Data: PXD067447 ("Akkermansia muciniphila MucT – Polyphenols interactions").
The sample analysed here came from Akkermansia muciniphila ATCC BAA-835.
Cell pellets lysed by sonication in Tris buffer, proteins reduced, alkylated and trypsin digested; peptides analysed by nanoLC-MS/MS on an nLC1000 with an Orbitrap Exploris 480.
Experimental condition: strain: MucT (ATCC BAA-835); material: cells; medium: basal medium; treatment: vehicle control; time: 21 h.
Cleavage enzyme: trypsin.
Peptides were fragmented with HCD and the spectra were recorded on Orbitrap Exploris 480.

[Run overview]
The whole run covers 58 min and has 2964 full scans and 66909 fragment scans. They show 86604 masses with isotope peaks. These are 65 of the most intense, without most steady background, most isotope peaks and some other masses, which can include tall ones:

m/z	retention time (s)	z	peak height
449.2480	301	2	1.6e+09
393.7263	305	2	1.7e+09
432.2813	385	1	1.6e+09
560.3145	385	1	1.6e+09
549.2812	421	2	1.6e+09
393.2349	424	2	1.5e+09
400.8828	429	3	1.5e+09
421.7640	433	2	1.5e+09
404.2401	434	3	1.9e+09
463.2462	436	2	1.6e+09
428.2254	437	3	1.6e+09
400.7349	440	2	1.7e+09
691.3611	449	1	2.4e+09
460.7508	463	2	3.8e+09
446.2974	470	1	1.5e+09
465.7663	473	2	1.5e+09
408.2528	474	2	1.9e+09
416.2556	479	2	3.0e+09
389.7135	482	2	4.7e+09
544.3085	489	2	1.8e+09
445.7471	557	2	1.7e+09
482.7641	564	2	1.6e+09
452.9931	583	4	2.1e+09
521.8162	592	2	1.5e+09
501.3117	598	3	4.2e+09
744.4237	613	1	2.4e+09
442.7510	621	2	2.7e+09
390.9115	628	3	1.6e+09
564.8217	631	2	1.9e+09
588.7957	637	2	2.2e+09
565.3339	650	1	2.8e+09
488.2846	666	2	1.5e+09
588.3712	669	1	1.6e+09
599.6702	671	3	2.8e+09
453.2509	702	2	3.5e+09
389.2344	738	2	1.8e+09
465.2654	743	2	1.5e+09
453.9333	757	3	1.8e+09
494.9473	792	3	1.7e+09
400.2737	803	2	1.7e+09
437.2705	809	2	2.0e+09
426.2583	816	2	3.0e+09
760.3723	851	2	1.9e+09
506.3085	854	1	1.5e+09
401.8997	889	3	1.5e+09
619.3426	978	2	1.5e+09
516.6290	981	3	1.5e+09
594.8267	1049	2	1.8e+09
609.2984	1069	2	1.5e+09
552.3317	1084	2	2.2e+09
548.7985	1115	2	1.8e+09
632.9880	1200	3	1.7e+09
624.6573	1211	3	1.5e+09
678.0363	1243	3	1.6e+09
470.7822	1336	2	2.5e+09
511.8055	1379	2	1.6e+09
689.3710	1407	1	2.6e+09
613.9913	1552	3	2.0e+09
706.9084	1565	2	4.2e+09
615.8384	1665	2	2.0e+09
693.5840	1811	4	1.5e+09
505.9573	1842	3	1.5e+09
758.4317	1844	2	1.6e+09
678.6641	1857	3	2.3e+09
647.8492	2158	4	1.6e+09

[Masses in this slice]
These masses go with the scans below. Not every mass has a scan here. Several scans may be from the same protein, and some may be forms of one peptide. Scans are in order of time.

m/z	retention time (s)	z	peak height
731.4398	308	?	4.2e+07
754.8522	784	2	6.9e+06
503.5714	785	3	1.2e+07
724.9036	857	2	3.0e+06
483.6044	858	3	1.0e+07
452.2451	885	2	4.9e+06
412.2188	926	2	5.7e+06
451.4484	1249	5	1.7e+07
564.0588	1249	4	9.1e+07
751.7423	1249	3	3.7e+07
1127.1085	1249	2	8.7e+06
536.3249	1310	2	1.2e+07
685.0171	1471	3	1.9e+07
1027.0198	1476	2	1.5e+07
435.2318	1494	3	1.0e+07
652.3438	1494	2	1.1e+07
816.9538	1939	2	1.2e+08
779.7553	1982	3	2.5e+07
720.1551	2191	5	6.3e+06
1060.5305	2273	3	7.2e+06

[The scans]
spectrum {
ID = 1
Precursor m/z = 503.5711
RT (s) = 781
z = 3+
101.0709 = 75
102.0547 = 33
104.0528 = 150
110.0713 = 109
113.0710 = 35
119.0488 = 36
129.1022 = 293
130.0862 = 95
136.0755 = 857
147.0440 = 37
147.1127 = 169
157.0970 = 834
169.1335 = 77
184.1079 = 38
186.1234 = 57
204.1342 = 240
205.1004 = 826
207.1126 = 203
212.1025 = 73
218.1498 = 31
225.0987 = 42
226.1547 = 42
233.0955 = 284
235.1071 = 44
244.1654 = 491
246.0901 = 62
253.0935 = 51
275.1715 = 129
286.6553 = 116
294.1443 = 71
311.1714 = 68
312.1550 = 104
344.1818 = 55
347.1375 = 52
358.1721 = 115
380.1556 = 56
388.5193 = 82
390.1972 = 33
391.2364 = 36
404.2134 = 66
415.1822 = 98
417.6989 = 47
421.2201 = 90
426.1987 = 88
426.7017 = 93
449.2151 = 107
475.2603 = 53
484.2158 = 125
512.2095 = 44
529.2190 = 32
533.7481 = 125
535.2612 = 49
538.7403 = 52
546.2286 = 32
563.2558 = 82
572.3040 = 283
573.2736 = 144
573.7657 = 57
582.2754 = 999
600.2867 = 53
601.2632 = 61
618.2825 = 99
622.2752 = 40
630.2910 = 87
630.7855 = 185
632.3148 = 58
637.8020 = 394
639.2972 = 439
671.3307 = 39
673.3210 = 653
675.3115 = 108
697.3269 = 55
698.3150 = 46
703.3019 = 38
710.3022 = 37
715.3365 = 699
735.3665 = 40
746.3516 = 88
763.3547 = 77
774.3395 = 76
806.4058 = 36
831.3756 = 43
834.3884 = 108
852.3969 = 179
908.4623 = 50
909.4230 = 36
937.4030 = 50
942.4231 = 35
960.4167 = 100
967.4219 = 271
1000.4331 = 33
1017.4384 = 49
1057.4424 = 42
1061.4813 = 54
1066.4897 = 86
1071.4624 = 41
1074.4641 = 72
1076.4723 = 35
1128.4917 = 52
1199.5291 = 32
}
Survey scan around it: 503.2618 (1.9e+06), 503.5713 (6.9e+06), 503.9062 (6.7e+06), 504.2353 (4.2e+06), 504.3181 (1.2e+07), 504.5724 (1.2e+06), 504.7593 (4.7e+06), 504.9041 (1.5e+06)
What each peak is:
m/z 147.1127: y1 +K
m/z 218.1498: y2 +A
m/z 275.1715: y3 +G
m/z 404.2134: y4 +E
m/z 572.3040: y6 +PA
m/z 286.6553: y6++
m/z 675.3115: y7 +C
m/z 746.3516: y8 +A
m/z 1061.4813: y11 +PSM
m/z 637.8020: y13++ +GR
m/z 673.3210: y14++ +A
m/z 449.2151: y14+++
m/z 235.1071: b2 +YA
m/z 632.3148: b6
m/z 763.3547: b7 +M
m/z 834.3884: b8 +A
m/z 417.6989: b8++
m/z 937.4030: b9 +C
m/z 129.1022: y1-H2O
m/z 130.0862: y1-NH3
m/z 600.2867: y12-H2O++
m/z 207.1126: a2
m/z 426.1987: internal-PAEGA
m/z 102.0547: imm E
m/z 104.0528: imm M
m/z 136.0755: imm Y
Best candidate: YAGRPSMACPAEGAK - firm
Protein: oxoglutarate dehydrogenase (succinyl-transferring) (Amuc_1693, B2UM67)

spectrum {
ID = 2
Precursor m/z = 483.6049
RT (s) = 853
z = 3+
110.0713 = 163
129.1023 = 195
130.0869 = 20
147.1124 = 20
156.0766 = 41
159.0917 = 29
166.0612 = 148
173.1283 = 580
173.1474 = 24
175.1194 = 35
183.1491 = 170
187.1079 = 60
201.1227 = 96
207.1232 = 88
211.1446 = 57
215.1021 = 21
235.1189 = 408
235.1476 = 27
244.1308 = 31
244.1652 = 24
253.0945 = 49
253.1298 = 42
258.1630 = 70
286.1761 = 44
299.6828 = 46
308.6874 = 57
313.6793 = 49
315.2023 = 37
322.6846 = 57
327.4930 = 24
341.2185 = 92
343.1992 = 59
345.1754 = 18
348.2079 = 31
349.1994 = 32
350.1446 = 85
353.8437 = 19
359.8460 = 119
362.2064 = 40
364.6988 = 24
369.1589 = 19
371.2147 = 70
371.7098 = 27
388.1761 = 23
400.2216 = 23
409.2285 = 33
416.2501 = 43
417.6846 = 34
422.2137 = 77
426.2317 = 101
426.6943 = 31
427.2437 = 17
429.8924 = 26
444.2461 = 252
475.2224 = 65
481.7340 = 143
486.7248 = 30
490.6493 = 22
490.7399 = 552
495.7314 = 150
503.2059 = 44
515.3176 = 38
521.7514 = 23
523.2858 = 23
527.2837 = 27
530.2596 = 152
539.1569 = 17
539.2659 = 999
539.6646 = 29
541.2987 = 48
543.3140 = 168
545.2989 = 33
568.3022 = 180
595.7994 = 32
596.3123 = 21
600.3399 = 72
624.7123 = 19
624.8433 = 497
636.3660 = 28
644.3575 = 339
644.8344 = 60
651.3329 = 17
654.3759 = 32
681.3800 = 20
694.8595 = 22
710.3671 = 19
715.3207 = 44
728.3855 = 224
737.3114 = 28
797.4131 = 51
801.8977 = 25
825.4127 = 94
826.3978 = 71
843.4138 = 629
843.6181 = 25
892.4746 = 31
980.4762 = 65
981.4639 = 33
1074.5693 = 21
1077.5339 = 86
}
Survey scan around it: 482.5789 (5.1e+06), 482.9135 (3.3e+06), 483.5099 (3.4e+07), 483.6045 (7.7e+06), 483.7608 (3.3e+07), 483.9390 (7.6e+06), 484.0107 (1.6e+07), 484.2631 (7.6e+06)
What each peak is:
m/z 175.1194: y1 +R
m/z 409.2285: y3 +PH
m/z 892.4746: y8
m/z 568.3022: y10++ +SR
m/z 624.8433: y11++ +L
m/z 681.3800: y12++ +L
m/z 201.1227: b2 +SL
m/z 173.1283: a2
m/z 110.0713: imm H
Best candidate: SLLSRPEAVSPHR - good
Protein: oxoglutarate dehydrogenase (succinyl-transferring) (Amuc_1693, B2UM67)

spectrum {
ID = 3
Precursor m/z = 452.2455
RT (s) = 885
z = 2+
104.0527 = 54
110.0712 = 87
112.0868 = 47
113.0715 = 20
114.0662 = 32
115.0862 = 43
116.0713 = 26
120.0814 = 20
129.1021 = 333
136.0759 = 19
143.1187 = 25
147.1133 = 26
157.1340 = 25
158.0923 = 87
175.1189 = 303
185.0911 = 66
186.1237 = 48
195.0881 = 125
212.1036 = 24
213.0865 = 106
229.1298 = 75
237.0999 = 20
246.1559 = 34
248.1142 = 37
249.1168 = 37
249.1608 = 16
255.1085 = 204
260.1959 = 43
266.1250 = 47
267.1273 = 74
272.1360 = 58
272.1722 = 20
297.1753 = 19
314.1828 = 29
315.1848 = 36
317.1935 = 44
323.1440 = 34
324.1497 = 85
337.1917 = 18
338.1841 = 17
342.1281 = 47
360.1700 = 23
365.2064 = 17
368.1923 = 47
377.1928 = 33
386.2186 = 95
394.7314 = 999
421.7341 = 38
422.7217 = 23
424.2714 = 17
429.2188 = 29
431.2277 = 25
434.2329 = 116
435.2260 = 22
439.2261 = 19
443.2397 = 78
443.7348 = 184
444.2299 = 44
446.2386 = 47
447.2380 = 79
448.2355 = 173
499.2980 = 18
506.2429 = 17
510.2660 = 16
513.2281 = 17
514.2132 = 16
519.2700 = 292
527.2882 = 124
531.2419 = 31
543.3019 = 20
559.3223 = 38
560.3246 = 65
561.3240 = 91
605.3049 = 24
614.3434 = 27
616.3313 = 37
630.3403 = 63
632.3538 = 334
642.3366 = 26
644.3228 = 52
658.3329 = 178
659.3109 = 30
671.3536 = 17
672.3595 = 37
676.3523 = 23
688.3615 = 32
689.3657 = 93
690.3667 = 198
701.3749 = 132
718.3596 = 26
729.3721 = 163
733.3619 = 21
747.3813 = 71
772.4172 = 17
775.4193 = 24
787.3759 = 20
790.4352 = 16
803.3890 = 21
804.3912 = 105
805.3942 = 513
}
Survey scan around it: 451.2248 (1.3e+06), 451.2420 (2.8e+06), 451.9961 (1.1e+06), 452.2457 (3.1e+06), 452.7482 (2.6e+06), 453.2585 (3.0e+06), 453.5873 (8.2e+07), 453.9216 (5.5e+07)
What each peak is:
m/z 175.1189: y1 +R
m/z 246.1559: y2 +A
m/z 448.2355: y4 +VC
m/z 747.3813: y7 +ALD
m/z 658.3329: b6
m/z 729.3721: b7 +A
m/z 158.0923: y1-NH3
m/z 229.1298: y2-NH3
m/z 439.2261: b4-NH3
m/z 630.3403: a6
m/z 701.3749: a7
m/z 443.2397: precursor-H2O++
m/z 443.7348: precursor-NH3++
m/z 112.0868: imm R-NH3
Best candidate: RALDVCAR - firm
Protein: 2-succinylbenzoate--CoA ligase (menE, A0A6N2RXE5)

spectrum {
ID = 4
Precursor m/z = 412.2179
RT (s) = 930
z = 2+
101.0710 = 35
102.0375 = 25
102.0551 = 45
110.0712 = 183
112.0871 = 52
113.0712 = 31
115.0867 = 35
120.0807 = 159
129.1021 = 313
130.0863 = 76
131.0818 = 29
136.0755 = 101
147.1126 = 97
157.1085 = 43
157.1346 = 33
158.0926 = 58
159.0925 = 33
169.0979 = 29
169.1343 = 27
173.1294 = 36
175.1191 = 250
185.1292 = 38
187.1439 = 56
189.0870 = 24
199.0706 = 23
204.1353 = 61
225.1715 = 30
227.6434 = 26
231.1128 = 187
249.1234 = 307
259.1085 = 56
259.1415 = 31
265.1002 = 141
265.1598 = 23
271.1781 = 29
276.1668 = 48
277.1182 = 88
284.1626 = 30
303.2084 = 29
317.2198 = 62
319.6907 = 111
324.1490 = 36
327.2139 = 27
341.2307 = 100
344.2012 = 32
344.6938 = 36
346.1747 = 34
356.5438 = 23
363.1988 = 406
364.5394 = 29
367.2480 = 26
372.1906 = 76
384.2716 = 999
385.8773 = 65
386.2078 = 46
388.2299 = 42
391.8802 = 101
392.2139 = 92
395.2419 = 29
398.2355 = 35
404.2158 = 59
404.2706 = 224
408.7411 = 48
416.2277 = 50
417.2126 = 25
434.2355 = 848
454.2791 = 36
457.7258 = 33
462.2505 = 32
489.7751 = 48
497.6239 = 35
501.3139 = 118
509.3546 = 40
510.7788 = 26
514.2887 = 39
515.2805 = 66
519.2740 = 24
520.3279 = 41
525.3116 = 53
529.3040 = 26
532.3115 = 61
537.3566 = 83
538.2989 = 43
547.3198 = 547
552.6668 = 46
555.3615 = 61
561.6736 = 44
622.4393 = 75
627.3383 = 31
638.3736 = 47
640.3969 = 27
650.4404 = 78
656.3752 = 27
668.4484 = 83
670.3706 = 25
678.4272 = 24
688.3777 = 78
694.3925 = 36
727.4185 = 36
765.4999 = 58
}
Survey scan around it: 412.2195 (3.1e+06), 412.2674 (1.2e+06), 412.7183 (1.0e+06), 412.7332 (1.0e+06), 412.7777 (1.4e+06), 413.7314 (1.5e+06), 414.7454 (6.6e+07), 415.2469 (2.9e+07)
What each peak is:
m/z 175.1191: y1 +R
m/z 276.1668: y2 +T
m/z 363.1988: y3 +S
m/z 434.2355: y4 +A
m/z 547.3198: y5 +L
m/z 694.3925: y6 +F
m/z 277.1182: b2 +EF
m/z 157.1085: y1-H2O
m/z 158.0926: y1-NH3
m/z 259.1415: y2-NH3
m/z 346.1747: y3-NH3
m/z 416.2277: y4-H2O
m/z 417.2126: y4-NH3
m/z 529.3040: y5-H2O
m/z 265.1598: y5-H2O++
m/z 259.1085: b2-H2O
m/z 372.1906: b3-H2O
m/z 102.0551: a1
m/z 249.1234: a2
m/z 112.0871: imm R-NH3
m/z 120.0807: imm F
Best candidate: EFLASTR - firm
Protein: oxoglutarate dehydrogenase (succinyl-transferring) (Amuc_1693, B2UM67)

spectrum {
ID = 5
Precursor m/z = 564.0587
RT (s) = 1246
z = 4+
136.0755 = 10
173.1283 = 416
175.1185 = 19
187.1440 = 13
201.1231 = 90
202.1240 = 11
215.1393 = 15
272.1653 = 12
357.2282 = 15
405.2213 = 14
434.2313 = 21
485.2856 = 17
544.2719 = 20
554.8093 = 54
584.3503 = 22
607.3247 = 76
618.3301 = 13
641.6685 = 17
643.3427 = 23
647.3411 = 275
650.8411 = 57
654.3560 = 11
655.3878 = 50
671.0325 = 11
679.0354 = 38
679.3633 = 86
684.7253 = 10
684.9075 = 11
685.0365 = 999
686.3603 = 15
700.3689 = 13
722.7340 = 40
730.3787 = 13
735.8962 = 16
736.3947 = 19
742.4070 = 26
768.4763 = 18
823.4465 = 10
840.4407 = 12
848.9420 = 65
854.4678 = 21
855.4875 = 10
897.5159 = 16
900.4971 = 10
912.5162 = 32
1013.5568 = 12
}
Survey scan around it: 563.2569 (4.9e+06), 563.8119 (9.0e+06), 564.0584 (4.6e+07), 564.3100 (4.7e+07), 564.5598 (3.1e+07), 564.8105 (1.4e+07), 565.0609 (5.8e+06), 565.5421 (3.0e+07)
What each peak is:
m/z 175.1185: y1 +R
m/z 434.2313: y4 +AST
m/z 607.3247: y10++
m/z 405.2213: y10+++
m/z 650.8411: y11++ +S
m/z 700.3689: y12++ +V
m/z 735.8962: y13++ +A
m/z 848.9420: y15++ +PE
m/z 618.3301: y16+++ +R
m/z 647.3411: y17+++ +S
m/z 685.0365: y18+++ +L
m/z 722.7340: y19+++ +L
m/z 201.1231: b2 +SL
m/z 854.4678: b8
m/z 173.1283: a2
m/z 202.1240: b2 13C
m/z 736.3947: y13++ 13C
Best candidate: SLLSRPEAVSPHREFLASTR - firm
Protein: oxoglutarate dehydrogenase (succinyl-transferring) (Amuc_1693, B2UM67)

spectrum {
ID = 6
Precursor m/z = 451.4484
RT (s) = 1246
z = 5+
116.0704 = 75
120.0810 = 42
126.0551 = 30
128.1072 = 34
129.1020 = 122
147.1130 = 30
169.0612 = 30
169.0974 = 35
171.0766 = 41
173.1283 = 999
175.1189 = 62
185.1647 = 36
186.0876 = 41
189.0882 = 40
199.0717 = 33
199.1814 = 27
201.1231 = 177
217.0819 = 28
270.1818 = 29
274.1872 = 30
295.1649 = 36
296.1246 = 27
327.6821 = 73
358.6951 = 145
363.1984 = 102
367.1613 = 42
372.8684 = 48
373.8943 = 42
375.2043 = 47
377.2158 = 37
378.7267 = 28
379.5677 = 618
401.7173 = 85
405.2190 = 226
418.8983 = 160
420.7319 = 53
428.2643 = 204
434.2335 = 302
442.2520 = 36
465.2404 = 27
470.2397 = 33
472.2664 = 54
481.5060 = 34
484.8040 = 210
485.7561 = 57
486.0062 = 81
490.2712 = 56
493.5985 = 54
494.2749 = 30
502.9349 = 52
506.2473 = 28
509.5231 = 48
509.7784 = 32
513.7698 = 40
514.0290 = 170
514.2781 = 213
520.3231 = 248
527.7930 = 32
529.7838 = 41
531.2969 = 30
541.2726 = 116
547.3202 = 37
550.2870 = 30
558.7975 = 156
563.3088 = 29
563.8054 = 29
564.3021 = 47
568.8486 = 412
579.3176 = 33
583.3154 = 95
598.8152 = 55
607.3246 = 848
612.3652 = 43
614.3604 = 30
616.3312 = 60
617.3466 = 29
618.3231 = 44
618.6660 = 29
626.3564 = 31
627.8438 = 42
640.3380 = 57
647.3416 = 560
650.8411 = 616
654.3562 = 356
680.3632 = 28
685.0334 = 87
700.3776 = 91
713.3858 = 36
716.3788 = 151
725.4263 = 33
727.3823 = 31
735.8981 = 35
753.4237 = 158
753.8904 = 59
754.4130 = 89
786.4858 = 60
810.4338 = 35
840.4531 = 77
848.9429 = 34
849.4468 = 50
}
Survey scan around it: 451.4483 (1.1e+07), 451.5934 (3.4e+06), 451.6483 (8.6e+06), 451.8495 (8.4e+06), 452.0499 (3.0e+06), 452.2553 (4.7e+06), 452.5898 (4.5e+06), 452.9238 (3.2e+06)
Same neutral mass as scan 5, at another charge and at about the same time. Shared peaks include scan 5's y10++, y10+++, y11++, y12++, y13++, y15++, y17+++ and y18+++.
What each peak is:
m/z 175.1189: y1 +R
m/z 363.1984: y3 +ST
m/z 434.2335: y4 +A
m/z 547.3202: y5 +L
m/z 490.2712: y8++ +REF
m/z 558.7975: y9++ +H
m/z 372.8684: y9+++
m/z 607.3246: y10++ +P
m/z 405.2190: y10+++
m/z 650.8411: y11++ +S
m/z 700.3776: y12++ +V
m/z 735.8981: y13++ +A
m/z 848.9429: y15++ +PE
m/z 647.3416: y17+++ +SR
m/z 685.0334: y18+++ +L
m/z 201.1231: b2 +SL
m/z 550.2870: y9-NH3++
m/z 598.8152: y10-NH3++
m/z 727.3823: y13-NH3++
m/z 173.1283: a2
m/z 171.0766: internal-ST-H2O
m/z 189.0882: internal-ST
m/z 120.0810: imm F
m/z 849.4468: y15++ 13C
Best candidate: SLLSRPEAVSPHREFLASTR - firm
Protein: oxoglutarate dehydrogenase (succinyl-transferring) (Amuc_1693, B2UM67)

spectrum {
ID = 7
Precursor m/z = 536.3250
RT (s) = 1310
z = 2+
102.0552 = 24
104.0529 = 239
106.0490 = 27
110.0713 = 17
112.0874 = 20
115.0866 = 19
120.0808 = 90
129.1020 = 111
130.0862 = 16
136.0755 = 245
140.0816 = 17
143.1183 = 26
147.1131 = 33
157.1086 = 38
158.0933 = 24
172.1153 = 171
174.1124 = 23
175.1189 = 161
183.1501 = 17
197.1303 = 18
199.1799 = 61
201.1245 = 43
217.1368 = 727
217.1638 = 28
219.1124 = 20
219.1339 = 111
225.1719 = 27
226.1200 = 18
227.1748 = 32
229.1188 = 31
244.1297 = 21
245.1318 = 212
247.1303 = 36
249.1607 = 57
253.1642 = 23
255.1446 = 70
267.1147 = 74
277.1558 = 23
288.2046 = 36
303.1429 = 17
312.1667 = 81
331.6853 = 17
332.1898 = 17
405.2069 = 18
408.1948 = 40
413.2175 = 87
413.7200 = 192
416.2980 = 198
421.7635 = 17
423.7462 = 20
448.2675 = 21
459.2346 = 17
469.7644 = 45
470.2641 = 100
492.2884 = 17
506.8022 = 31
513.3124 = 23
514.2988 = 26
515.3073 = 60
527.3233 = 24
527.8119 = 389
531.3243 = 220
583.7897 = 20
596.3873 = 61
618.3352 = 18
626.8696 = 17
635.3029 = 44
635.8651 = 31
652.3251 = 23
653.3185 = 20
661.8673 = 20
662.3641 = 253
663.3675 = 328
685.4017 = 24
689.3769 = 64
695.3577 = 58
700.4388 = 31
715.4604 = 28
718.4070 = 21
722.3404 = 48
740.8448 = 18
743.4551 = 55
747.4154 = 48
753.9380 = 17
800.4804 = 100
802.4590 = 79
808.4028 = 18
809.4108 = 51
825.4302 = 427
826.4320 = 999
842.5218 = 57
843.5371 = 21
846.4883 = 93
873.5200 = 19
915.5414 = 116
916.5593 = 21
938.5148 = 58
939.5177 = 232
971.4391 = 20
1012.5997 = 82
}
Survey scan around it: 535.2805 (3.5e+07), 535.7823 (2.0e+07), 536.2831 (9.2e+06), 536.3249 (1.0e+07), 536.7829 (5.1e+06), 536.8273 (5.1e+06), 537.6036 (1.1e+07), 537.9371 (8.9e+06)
What each peak is:
m/z 175.1189: y1 +R
m/z 618.3352: y6
m/z 689.3769: y7 +A
m/z 802.4590: y8 +I
m/z 915.5414: y9 +L
m/z 596.3873: b6
m/z 743.4551: b7 +F
m/z 800.4804: b8 +G
m/z 157.1086: y1-H2O
m/z 158.0933: y1-NH3
m/z 255.1446: y2-NH3
m/z 312.1667: y3-NH3
m/z 459.2346: y4-NH3
m/z 253.1642: b2-NH3
m/z 715.4604: a7
m/z 527.3233: precursor-H2O++
m/z 527.8119: precursor-NH3++
m/z 112.0874: imm R-NH3
m/z 120.0808: imm F
Best candidate: RLIAAAFGPR - tentative; else RLLAAAFGPR - tentative
Protein: oxoglutarate dehydrogenase (succinyl-transferring) (Amuc_1693, B2UM67)
Looks chimeric with: MLYMDKIR [z=2] - b2 245.1318, y2 288.2046, b3 408.1948, y3 416.2980, y4 531.3243, y5 662.3641, y6 825.4302, y7 938.5148

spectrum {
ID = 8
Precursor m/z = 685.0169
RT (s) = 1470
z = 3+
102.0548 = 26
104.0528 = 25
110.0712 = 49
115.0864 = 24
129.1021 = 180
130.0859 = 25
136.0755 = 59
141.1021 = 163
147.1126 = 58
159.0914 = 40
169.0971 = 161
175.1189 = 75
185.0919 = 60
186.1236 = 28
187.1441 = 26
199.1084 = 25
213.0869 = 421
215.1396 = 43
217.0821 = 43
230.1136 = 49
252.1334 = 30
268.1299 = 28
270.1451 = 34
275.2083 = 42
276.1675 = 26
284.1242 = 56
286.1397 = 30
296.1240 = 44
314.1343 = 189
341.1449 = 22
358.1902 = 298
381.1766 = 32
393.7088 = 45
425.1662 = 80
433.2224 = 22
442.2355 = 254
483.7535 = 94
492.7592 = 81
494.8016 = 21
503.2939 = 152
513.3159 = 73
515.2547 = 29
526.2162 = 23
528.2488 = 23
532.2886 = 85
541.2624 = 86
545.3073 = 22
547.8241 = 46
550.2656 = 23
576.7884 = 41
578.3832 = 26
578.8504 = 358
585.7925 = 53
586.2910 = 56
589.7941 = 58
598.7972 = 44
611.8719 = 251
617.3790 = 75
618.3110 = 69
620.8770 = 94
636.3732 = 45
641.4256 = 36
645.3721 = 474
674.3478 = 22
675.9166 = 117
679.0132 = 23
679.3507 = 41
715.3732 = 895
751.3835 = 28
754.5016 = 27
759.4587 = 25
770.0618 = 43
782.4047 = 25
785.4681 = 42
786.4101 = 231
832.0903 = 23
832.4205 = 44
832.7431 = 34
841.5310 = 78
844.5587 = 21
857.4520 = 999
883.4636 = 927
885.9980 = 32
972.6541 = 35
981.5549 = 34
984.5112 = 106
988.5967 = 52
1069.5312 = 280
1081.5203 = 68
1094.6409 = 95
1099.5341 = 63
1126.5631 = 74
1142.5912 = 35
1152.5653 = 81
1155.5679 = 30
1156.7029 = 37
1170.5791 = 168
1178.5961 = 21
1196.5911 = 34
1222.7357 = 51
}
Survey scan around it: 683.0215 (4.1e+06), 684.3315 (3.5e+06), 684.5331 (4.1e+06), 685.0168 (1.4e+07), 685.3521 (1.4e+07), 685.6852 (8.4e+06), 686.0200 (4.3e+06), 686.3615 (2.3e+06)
What each peak is:
m/z 175.1189: y1 +R
m/z 276.1675: y2 +T
m/z 503.2939: y4 +QV
m/z 715.3732: y6 +PD
m/z 358.1902: y6++
m/z 786.4101: y7 +A
m/z 393.7088: y7++
m/z 883.4636: y8 +P
m/z 442.2355: y8++
m/z 984.5112: y9 +T
m/z 492.7592: y9++
m/z 1099.5341: y10 +D
m/z 1196.5911: y11 +P
m/z 598.7972: y11++
m/z 433.2224: b3 +FRE
m/z 532.2886: b4 +V
m/z 645.3721: b5 +L
m/z 857.4520: b7 +PD
m/z 1069.5312: b9 +PD
m/z 1170.5791: b10 +T
m/z 585.7925: b10++
m/z 483.7535: y9-H2O++
m/z 1081.5203: y10-H2O
m/z 541.2624: y10-H2O++
m/z 589.7941: y11-H2O++
m/z 1152.5653: b10-H2O
m/z 576.7884: b10-H2O++
m/z 617.3790: a5
m/z 1142.5912: a10
m/z 679.0132: precursor-H2O+++
m/z 141.1021: internal-PA-CO
m/z 169.0971: internal-PA
m/z 185.0919: internal-PD-CO
m/z 199.1084: internal-TP
m/z 213.0869: internal-PD
m/z 217.0821: internal-DT
m/z 252.1334: internal-TPA-H2O
m/z 270.1451: internal-TPA
m/z 284.1242: internal-APD
m/z 296.1240: internal-PDT-H2O
m/z 314.1343: internal-PDT
m/z 341.1449: internal-PDQ
m/z 381.1766: internal-PAPD
m/z 425.1662: internal-PDPD
m/z 526.2162: internal-PDPDT
m/z 102.0548: imm E
m/z 586.2910: b10++ 13C
m/z 679.3507: precursor-H2O+++ 13C
Best candidate: FREVLPDPDTPAPDQVTR - firm
Protein: oxoglutarate dehydrogenase (succinyl-transferring) (Amuc_1693, B2UM67)

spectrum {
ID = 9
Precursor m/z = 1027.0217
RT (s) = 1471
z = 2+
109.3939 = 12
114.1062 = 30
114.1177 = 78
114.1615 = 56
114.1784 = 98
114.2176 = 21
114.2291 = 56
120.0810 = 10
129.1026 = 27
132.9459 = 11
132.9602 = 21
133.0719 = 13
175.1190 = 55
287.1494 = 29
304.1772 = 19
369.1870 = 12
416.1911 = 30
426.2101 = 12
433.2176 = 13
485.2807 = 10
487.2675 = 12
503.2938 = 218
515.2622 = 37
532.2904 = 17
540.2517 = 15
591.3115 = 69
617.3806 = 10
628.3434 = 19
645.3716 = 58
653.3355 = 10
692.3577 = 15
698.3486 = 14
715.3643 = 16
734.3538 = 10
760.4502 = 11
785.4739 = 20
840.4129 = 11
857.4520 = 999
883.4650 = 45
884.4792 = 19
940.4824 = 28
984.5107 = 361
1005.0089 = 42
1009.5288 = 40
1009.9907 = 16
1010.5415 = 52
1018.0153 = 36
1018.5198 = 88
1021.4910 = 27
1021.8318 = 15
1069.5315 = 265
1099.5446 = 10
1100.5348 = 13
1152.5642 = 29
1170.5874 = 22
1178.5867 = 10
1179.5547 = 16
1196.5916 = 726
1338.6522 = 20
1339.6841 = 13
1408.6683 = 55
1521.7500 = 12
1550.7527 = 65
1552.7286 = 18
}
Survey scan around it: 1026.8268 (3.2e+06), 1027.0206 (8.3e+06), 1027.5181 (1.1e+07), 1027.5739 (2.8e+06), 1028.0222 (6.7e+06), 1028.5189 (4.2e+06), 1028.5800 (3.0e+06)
Same neutral mass as scan 8, in a different charge state and at about the same time. Shared peaks include scan 8's b9, b10, y1, y4, y8, y9, y10 and y11.
What each peak is:
m/z 175.1190: y1 +R
m/z 503.2938: y4 +QVT
m/z 883.4650: y8
m/z 984.5107: y9 +T
m/z 1099.5446: y10 +D
m/z 1196.5916: y11 +P
m/z 1408.6683: y13 +PD
m/z 1521.7500: y14 +L
m/z 304.1772: b2 +FR
m/z 433.2176: b3 +E
m/z 532.2904: b4 +V
m/z 645.3716: b5 +L
m/z 857.4520: b7 +PD
m/z 1069.5315: b9 +PD
m/z 1170.5874: b10 +T
m/z 1550.7527: b14
m/z 485.2807: y4-H2O
m/z 698.3486: y6-NH3
m/z 1178.5867: y11-H2O
m/z 1179.5547: y11-NH3
m/z 287.1494: b2-NH3
m/z 416.1911: b3-NH3
m/z 515.2622: b4-NH3
m/z 628.3434: b5-NH3
m/z 1152.5642: b10-H2O
m/z 617.3806: a5
m/z 1018.0153: precursor-H2O++
m/z 1018.5198: precursor-NH3++
m/z 120.0810: imm F
Best candidate: FREVLPDPDTPAPDQVTR - firm
Protein: oxoglutarate dehydrogenase (succinyl-transferring) (Amuc_1693, B2UM67)

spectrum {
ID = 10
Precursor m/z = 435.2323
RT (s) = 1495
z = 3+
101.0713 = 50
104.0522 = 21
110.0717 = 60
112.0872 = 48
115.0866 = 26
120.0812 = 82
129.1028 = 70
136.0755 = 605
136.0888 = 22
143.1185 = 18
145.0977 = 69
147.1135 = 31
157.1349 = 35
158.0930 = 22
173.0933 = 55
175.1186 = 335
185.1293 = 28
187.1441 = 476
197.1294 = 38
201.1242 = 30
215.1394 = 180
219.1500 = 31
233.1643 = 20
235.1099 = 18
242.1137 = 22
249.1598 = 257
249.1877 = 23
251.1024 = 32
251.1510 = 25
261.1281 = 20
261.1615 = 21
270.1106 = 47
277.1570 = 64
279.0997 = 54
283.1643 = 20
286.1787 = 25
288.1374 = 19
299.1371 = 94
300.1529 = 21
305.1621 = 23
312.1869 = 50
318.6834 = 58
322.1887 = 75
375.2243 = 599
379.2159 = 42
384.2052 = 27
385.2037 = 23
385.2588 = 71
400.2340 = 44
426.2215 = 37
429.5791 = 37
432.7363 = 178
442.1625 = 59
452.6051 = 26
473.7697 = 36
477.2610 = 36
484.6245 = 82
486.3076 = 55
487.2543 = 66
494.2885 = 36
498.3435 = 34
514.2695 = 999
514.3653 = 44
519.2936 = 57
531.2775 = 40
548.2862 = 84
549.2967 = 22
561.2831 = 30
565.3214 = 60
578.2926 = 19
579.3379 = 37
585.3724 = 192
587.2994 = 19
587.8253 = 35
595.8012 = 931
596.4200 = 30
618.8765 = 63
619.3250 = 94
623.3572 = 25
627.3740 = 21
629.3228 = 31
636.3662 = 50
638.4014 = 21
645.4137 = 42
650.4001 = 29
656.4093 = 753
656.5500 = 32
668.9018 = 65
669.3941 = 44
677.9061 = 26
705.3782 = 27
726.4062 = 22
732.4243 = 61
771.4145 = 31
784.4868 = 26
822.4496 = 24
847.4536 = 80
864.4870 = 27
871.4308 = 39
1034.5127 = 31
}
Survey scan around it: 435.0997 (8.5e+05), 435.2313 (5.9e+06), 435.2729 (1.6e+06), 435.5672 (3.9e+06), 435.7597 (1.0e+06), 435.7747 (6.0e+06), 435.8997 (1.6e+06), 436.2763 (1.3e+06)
What each peak is:
m/z 175.1186: y1 +R
m/z 494.2885: y3 +YR
m/z 565.3214: y4 +A
m/z 283.1643: y4++
m/z 636.3662: y5 +A
m/z 318.6834: y5++
m/z 375.2243: y6++ +L
m/z 432.7363: y7++ +D
m/z 514.2695: y8++ +Y
m/z 595.8012: y9++ +Y
m/z 277.1570: b2 +IY
m/z 158.0930: y1-NH3
m/z 477.2610: y3-NH3
m/z 619.3250: y5-NH3
m/z 732.4243: y6-NH3
m/z 847.4536: y7-NH3
m/z 249.1598: a2
m/z 157.1349: internal-LA-CO
m/z 185.1293: internal-LA
m/z 235.1099: internal-AY
m/z 251.1024: internal-YD-CO
m/z 279.0997: internal-YD
m/z 442.1625: internal-YYD
m/z 112.0872: imm R-NH3
m/z 136.0755: imm Y
Best candidate: IYYDLAAYRR - firm
Protein: oxoglutarate dehydrogenase (succinyl-transferring) (Amuc_1693, B2UM67)
Looks chimeric with: TLASLPLR [z=2] - b2 215.1394, b3 286.1787, y3 385.2588, y4 498.3435, y5 585.3724, y6 656.4093

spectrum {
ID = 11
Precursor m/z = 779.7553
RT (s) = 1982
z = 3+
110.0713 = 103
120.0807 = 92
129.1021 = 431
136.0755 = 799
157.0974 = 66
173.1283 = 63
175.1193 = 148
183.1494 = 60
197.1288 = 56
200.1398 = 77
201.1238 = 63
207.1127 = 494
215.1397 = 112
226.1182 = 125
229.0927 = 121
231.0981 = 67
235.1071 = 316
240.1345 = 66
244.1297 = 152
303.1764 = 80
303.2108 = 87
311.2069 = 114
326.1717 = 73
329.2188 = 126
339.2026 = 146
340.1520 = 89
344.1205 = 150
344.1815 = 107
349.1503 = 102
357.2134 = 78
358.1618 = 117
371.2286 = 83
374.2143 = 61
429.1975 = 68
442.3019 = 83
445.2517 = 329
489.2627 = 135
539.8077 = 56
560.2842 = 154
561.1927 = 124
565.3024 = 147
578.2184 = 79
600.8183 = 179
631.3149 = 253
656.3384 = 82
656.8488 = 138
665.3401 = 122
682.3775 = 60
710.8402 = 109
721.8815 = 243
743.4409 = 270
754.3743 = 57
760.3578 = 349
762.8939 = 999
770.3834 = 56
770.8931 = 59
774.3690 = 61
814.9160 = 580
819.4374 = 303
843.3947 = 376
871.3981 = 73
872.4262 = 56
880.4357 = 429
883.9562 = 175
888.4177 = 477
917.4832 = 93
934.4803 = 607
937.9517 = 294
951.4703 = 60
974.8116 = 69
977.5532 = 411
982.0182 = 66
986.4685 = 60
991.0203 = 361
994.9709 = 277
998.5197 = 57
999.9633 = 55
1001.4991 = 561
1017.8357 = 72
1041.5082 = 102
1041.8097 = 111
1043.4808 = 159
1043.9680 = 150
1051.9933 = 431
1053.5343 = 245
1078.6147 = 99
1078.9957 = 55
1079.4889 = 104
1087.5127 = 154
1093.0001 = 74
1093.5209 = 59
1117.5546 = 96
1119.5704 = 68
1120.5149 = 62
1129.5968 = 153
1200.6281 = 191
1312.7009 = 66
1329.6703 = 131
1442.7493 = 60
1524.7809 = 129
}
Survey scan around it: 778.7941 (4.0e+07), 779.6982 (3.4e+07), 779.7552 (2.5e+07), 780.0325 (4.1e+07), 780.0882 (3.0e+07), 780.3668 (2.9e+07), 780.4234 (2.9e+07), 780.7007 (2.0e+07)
What each peak is:
m/z 175.1193: y1 +R
m/z 303.2108: y2 +K
m/z 743.4409: y6
m/z 977.5532: y8 +PH
m/z 539.8077: y9++ +T
m/z 1312.7009: y11 +SF
m/z 656.8488: y11++
m/z 1524.7809: y13 +PD
m/z 762.8939: y13++
m/z 819.4374: y14++ +L
m/z 883.9562: y15++ +E
m/z 934.4803: y16++ +T
m/z 991.0203: y17++ +L
m/z 157.0974: b2 +VG
m/z 244.1297: b3 +S
m/z 357.2134: b4 +I
m/z 754.3743: y13-NH3++
m/z 982.0182: y17-H2O++
m/z 226.1182: b3-H2O
m/z 339.2026: b4-H2O
m/z 682.3775: b7-H2O
m/z 129.1021: a2
m/z 329.2188: a4
m/z 326.1717: internal-LPD
m/z 344.1815: internal-LTE
m/z 371.2286: internal-LEK
m/z 110.0713: imm H
m/z 120.0807: imm F
Best candidate: VGSILTELPDSFTPHPTLEKR - firm
Protein: oxoglutarate dehydrogenase (succinyl-transferring) (Amuc_1693, B2UM67)
Looks chimeric with: YANNDMADLEAKLQEADAAGAR [z=3] - b2 235.1071, y3 303.1764, b3 349.1503, y4 374.2143, y5 445.2517, b5 578.2184, y7 631.3149, y8 760.3578, y9 888.4177, y10 1001.4991, y11 1129.5968, y12 1200.6281, y13 1329.6703

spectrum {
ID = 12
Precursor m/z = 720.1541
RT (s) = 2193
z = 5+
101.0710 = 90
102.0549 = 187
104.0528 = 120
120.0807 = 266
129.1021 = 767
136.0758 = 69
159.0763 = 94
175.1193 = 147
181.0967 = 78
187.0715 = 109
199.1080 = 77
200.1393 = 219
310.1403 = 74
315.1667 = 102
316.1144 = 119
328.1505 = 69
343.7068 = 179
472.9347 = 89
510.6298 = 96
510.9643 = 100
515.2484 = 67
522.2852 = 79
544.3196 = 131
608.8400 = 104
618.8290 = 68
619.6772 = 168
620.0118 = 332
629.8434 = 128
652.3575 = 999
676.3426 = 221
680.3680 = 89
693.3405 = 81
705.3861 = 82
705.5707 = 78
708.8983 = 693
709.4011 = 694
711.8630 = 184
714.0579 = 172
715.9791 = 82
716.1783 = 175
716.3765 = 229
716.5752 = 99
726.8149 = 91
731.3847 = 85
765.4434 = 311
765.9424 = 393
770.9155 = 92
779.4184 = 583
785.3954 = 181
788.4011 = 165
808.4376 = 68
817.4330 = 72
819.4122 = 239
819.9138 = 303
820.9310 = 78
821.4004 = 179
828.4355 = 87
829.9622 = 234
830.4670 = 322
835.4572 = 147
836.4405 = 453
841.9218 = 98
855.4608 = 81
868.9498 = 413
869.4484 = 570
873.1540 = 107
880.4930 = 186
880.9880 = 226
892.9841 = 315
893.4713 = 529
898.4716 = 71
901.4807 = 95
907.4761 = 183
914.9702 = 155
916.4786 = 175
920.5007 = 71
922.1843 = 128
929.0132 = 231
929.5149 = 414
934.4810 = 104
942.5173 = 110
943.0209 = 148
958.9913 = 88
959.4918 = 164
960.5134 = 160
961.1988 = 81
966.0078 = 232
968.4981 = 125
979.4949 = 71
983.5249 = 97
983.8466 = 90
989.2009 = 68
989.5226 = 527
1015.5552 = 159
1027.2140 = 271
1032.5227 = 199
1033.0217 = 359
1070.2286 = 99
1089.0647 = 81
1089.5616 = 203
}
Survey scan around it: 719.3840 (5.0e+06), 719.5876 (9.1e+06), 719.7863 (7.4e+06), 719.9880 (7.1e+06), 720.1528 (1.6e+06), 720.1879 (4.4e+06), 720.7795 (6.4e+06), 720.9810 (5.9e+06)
What each peak is:
m/z 175.1193: y1 +R
m/z 629.8434: y10++
m/z 680.3680: y11++ +T
m/z 779.4184: y13++ +PT
m/z 836.4405: y14++ +N
m/z 892.9841: y15++ +I
m/z 942.5173: y16++ +V
m/z 693.3405: b5
m/z 821.4004: b6 +Q
m/z 934.4810: b7 +L
m/z 726.8149: b12++
m/z 916.4786: b7-H2O
m/z 101.0710: imm Q
m/z 102.0549: imm E
m/z 104.0528: imm M
m/z 120.0807: imm F
m/z 136.0758: imm Y
m/z 943.0209: y16++ 13C
Best candidate: MERYLQLCADDNMQVINPTTPAQYFHALRR at M+2 - fair; else MERYLQLCADDN[Deamidated]MQVINPTTPAQYFHALRR at M+1 - speculative; else MERYLQLCADDNMQ[Deamidated]VINPTTPAQYFHALRR at M+1 - speculative
Protein: oxoglutarate dehydrogenase (succinyl-transferring) (Amuc_1693, B2UM67)

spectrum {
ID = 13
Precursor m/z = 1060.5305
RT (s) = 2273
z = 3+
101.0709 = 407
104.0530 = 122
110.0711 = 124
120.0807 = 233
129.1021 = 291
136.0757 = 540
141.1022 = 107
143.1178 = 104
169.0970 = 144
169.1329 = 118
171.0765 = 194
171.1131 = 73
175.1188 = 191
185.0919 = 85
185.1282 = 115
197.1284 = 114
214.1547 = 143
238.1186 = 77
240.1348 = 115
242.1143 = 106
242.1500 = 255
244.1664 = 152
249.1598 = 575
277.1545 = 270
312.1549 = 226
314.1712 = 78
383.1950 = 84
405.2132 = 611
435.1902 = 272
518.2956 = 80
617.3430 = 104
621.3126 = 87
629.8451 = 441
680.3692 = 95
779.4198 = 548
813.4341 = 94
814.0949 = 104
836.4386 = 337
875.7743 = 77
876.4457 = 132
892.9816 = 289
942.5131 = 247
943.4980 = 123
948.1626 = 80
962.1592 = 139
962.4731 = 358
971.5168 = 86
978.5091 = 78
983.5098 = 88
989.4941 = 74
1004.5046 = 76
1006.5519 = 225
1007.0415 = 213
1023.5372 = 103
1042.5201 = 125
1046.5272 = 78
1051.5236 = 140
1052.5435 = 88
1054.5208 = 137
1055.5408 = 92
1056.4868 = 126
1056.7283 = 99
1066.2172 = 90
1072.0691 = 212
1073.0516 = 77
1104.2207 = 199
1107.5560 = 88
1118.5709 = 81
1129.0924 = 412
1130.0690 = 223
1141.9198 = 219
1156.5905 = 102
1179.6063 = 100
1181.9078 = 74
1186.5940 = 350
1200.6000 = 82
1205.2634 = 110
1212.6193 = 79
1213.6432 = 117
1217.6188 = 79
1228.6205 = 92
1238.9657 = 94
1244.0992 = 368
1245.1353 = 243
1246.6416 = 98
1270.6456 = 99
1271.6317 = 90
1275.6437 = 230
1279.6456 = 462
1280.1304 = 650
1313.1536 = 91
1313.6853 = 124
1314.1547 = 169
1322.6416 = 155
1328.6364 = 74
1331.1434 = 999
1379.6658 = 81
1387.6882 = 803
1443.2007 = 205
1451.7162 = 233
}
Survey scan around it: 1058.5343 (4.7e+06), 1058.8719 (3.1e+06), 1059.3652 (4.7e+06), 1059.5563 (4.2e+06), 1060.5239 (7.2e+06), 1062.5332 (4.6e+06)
What each peak is:
m/z 175.1188: y1 +R
m/z 629.8451: y10++
m/z 680.3692: y11++ +T
m/z 779.4198: y13++ +PT
m/z 836.4386: y14++ +N
m/z 892.9816: y15++ +I
m/z 942.5131: y16++ +V
m/z 1006.5519: y17++ +Q
m/z 1072.0691: y18++ +M
m/z 1129.0924: y19++ +N
m/z 1186.5940: y20++ +D
m/z 1244.0992: y21++ +D
m/z 1279.6456: y22++ +A
m/z 1331.1434: y23++ +C
m/z 1387.6882: y24++ +L
m/z 1451.7162: y25++ +Q
m/z 277.1545: b2 +YL
m/z 405.2132: b3 +Q
m/z 518.2956: b4 +L
m/z 621.3126: b5 +C
m/z 1270.6456: y22-H2O++
m/z 1322.6416: y23-NH3++
m/z 1443.2007: y25-NH3++
m/z 249.1598: a2
m/z 1054.5208: precursor-NH3+++
m/z 141.1022: internal-PA-CO
m/z 169.0970: internal-PA
m/z 185.1282: internal-AL
m/z 214.1547: internal-LQ-CO
m/z 242.1500: internal-LQ
m/z 101.0709: imm Q
m/z 104.0530: imm M
m/z 110.0711: imm H
m/z 120.0807: imm F
m/z 136.0757: imm Y
Best candidate: YLQLCADDNMQVINPTTPAQYFHALRR at M+1 - firm
Protein: oxoglutarate dehydrogenase (succinyl-transferring) (Amuc_1693, B2UM67)

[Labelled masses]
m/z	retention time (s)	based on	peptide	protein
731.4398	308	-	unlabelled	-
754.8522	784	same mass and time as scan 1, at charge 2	YAGRPSMACPAEGAK	oxoglutarate dehydrogenase (succinyl-transferring) (B2UM67)
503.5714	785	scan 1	YAGRPSMACPAEGAK	oxoglutarate dehydrogenase (succinyl-transferring) (B2UM67)
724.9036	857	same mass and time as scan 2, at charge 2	SLLSRPEAVSPHR	oxoglutarate dehydrogenase (succinyl-transferring) (B2UM67)
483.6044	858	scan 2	SLLSRPEAVSPHR	oxoglutarate dehydrogenase (succinyl-transferring) (B2UM67)
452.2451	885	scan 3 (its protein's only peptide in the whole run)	RALDVCAR	menE (rests on one peptide)
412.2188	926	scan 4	EFLASTR	oxoglutarate dehydrogenase (succinyl-transferring) (B2UM67)
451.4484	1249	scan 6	SLLSRPEAVSPHREFLASTR	oxoglutarate dehydrogenase (succinyl-transferring) (B2UM67)
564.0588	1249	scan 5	SLLSRPEAVSPHREFLASTR	oxoglutarate dehydrogenase (succinyl-transferring) (B2UM67)
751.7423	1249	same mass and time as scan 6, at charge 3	SLLSRPEAVSPHREFLASTR	oxoglutarate dehydrogenase (succinyl-transferring) (B2UM67)
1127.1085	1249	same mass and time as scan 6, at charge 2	SLLSRPEAVSPHREFLASTR	oxoglutarate dehydrogenase (succinyl-transferring) (B2UM67)
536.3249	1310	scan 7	RLIAAAFGPR (I or L uncertain)	oxoglutarate dehydrogenase (succinyl-transferring) (B2UM67)
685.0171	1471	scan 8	FREVLPDPDTPAPDQVTR	oxoglutarate dehydrogenase (succinyl-transferring) (B2UM67)
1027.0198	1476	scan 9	FREVLPDPDTPAPDQVTR	oxoglutarate dehydrogenase (succinyl-transferring) (B2UM67)
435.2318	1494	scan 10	IYYDLAAYRR	oxoglutarate dehydrogenase (succinyl-transferring) (B2UM67)
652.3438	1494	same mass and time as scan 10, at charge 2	IYYDLAAYRR	oxoglutarate dehydrogenase (succinyl-transferring) (B2UM67)
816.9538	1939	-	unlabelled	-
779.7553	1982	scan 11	VGSILTELPDSFTPHPTLEKR	oxoglutarate dehydrogenase (succinyl-transferring) (B2UM67)
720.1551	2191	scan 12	MERYLQLCADDNMQVINPTTPAQYFHALRR at M+2 (uncertain)	oxoglutarate dehydrogenase (succinyl-transferring) (B2UM67)
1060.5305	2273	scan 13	YLQLCADDNMQVINPTTPAQYFHALRR at M+1	oxoglutarate dehydrogenase (succinyl-transferring) (B2UM67)

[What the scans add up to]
- Scans 1, 2, 4, 5, 6, 7, 8, 9, 10, 11, 12 and 13: 10 peptides of oxoglutarate dehydrogenase (succinyl-transferring) (Amuc_1693, B2UM67). These scans cover residues 542-562, 720-749, 766-803, 811-820, 886-900 and 909-918 of its 921 residues.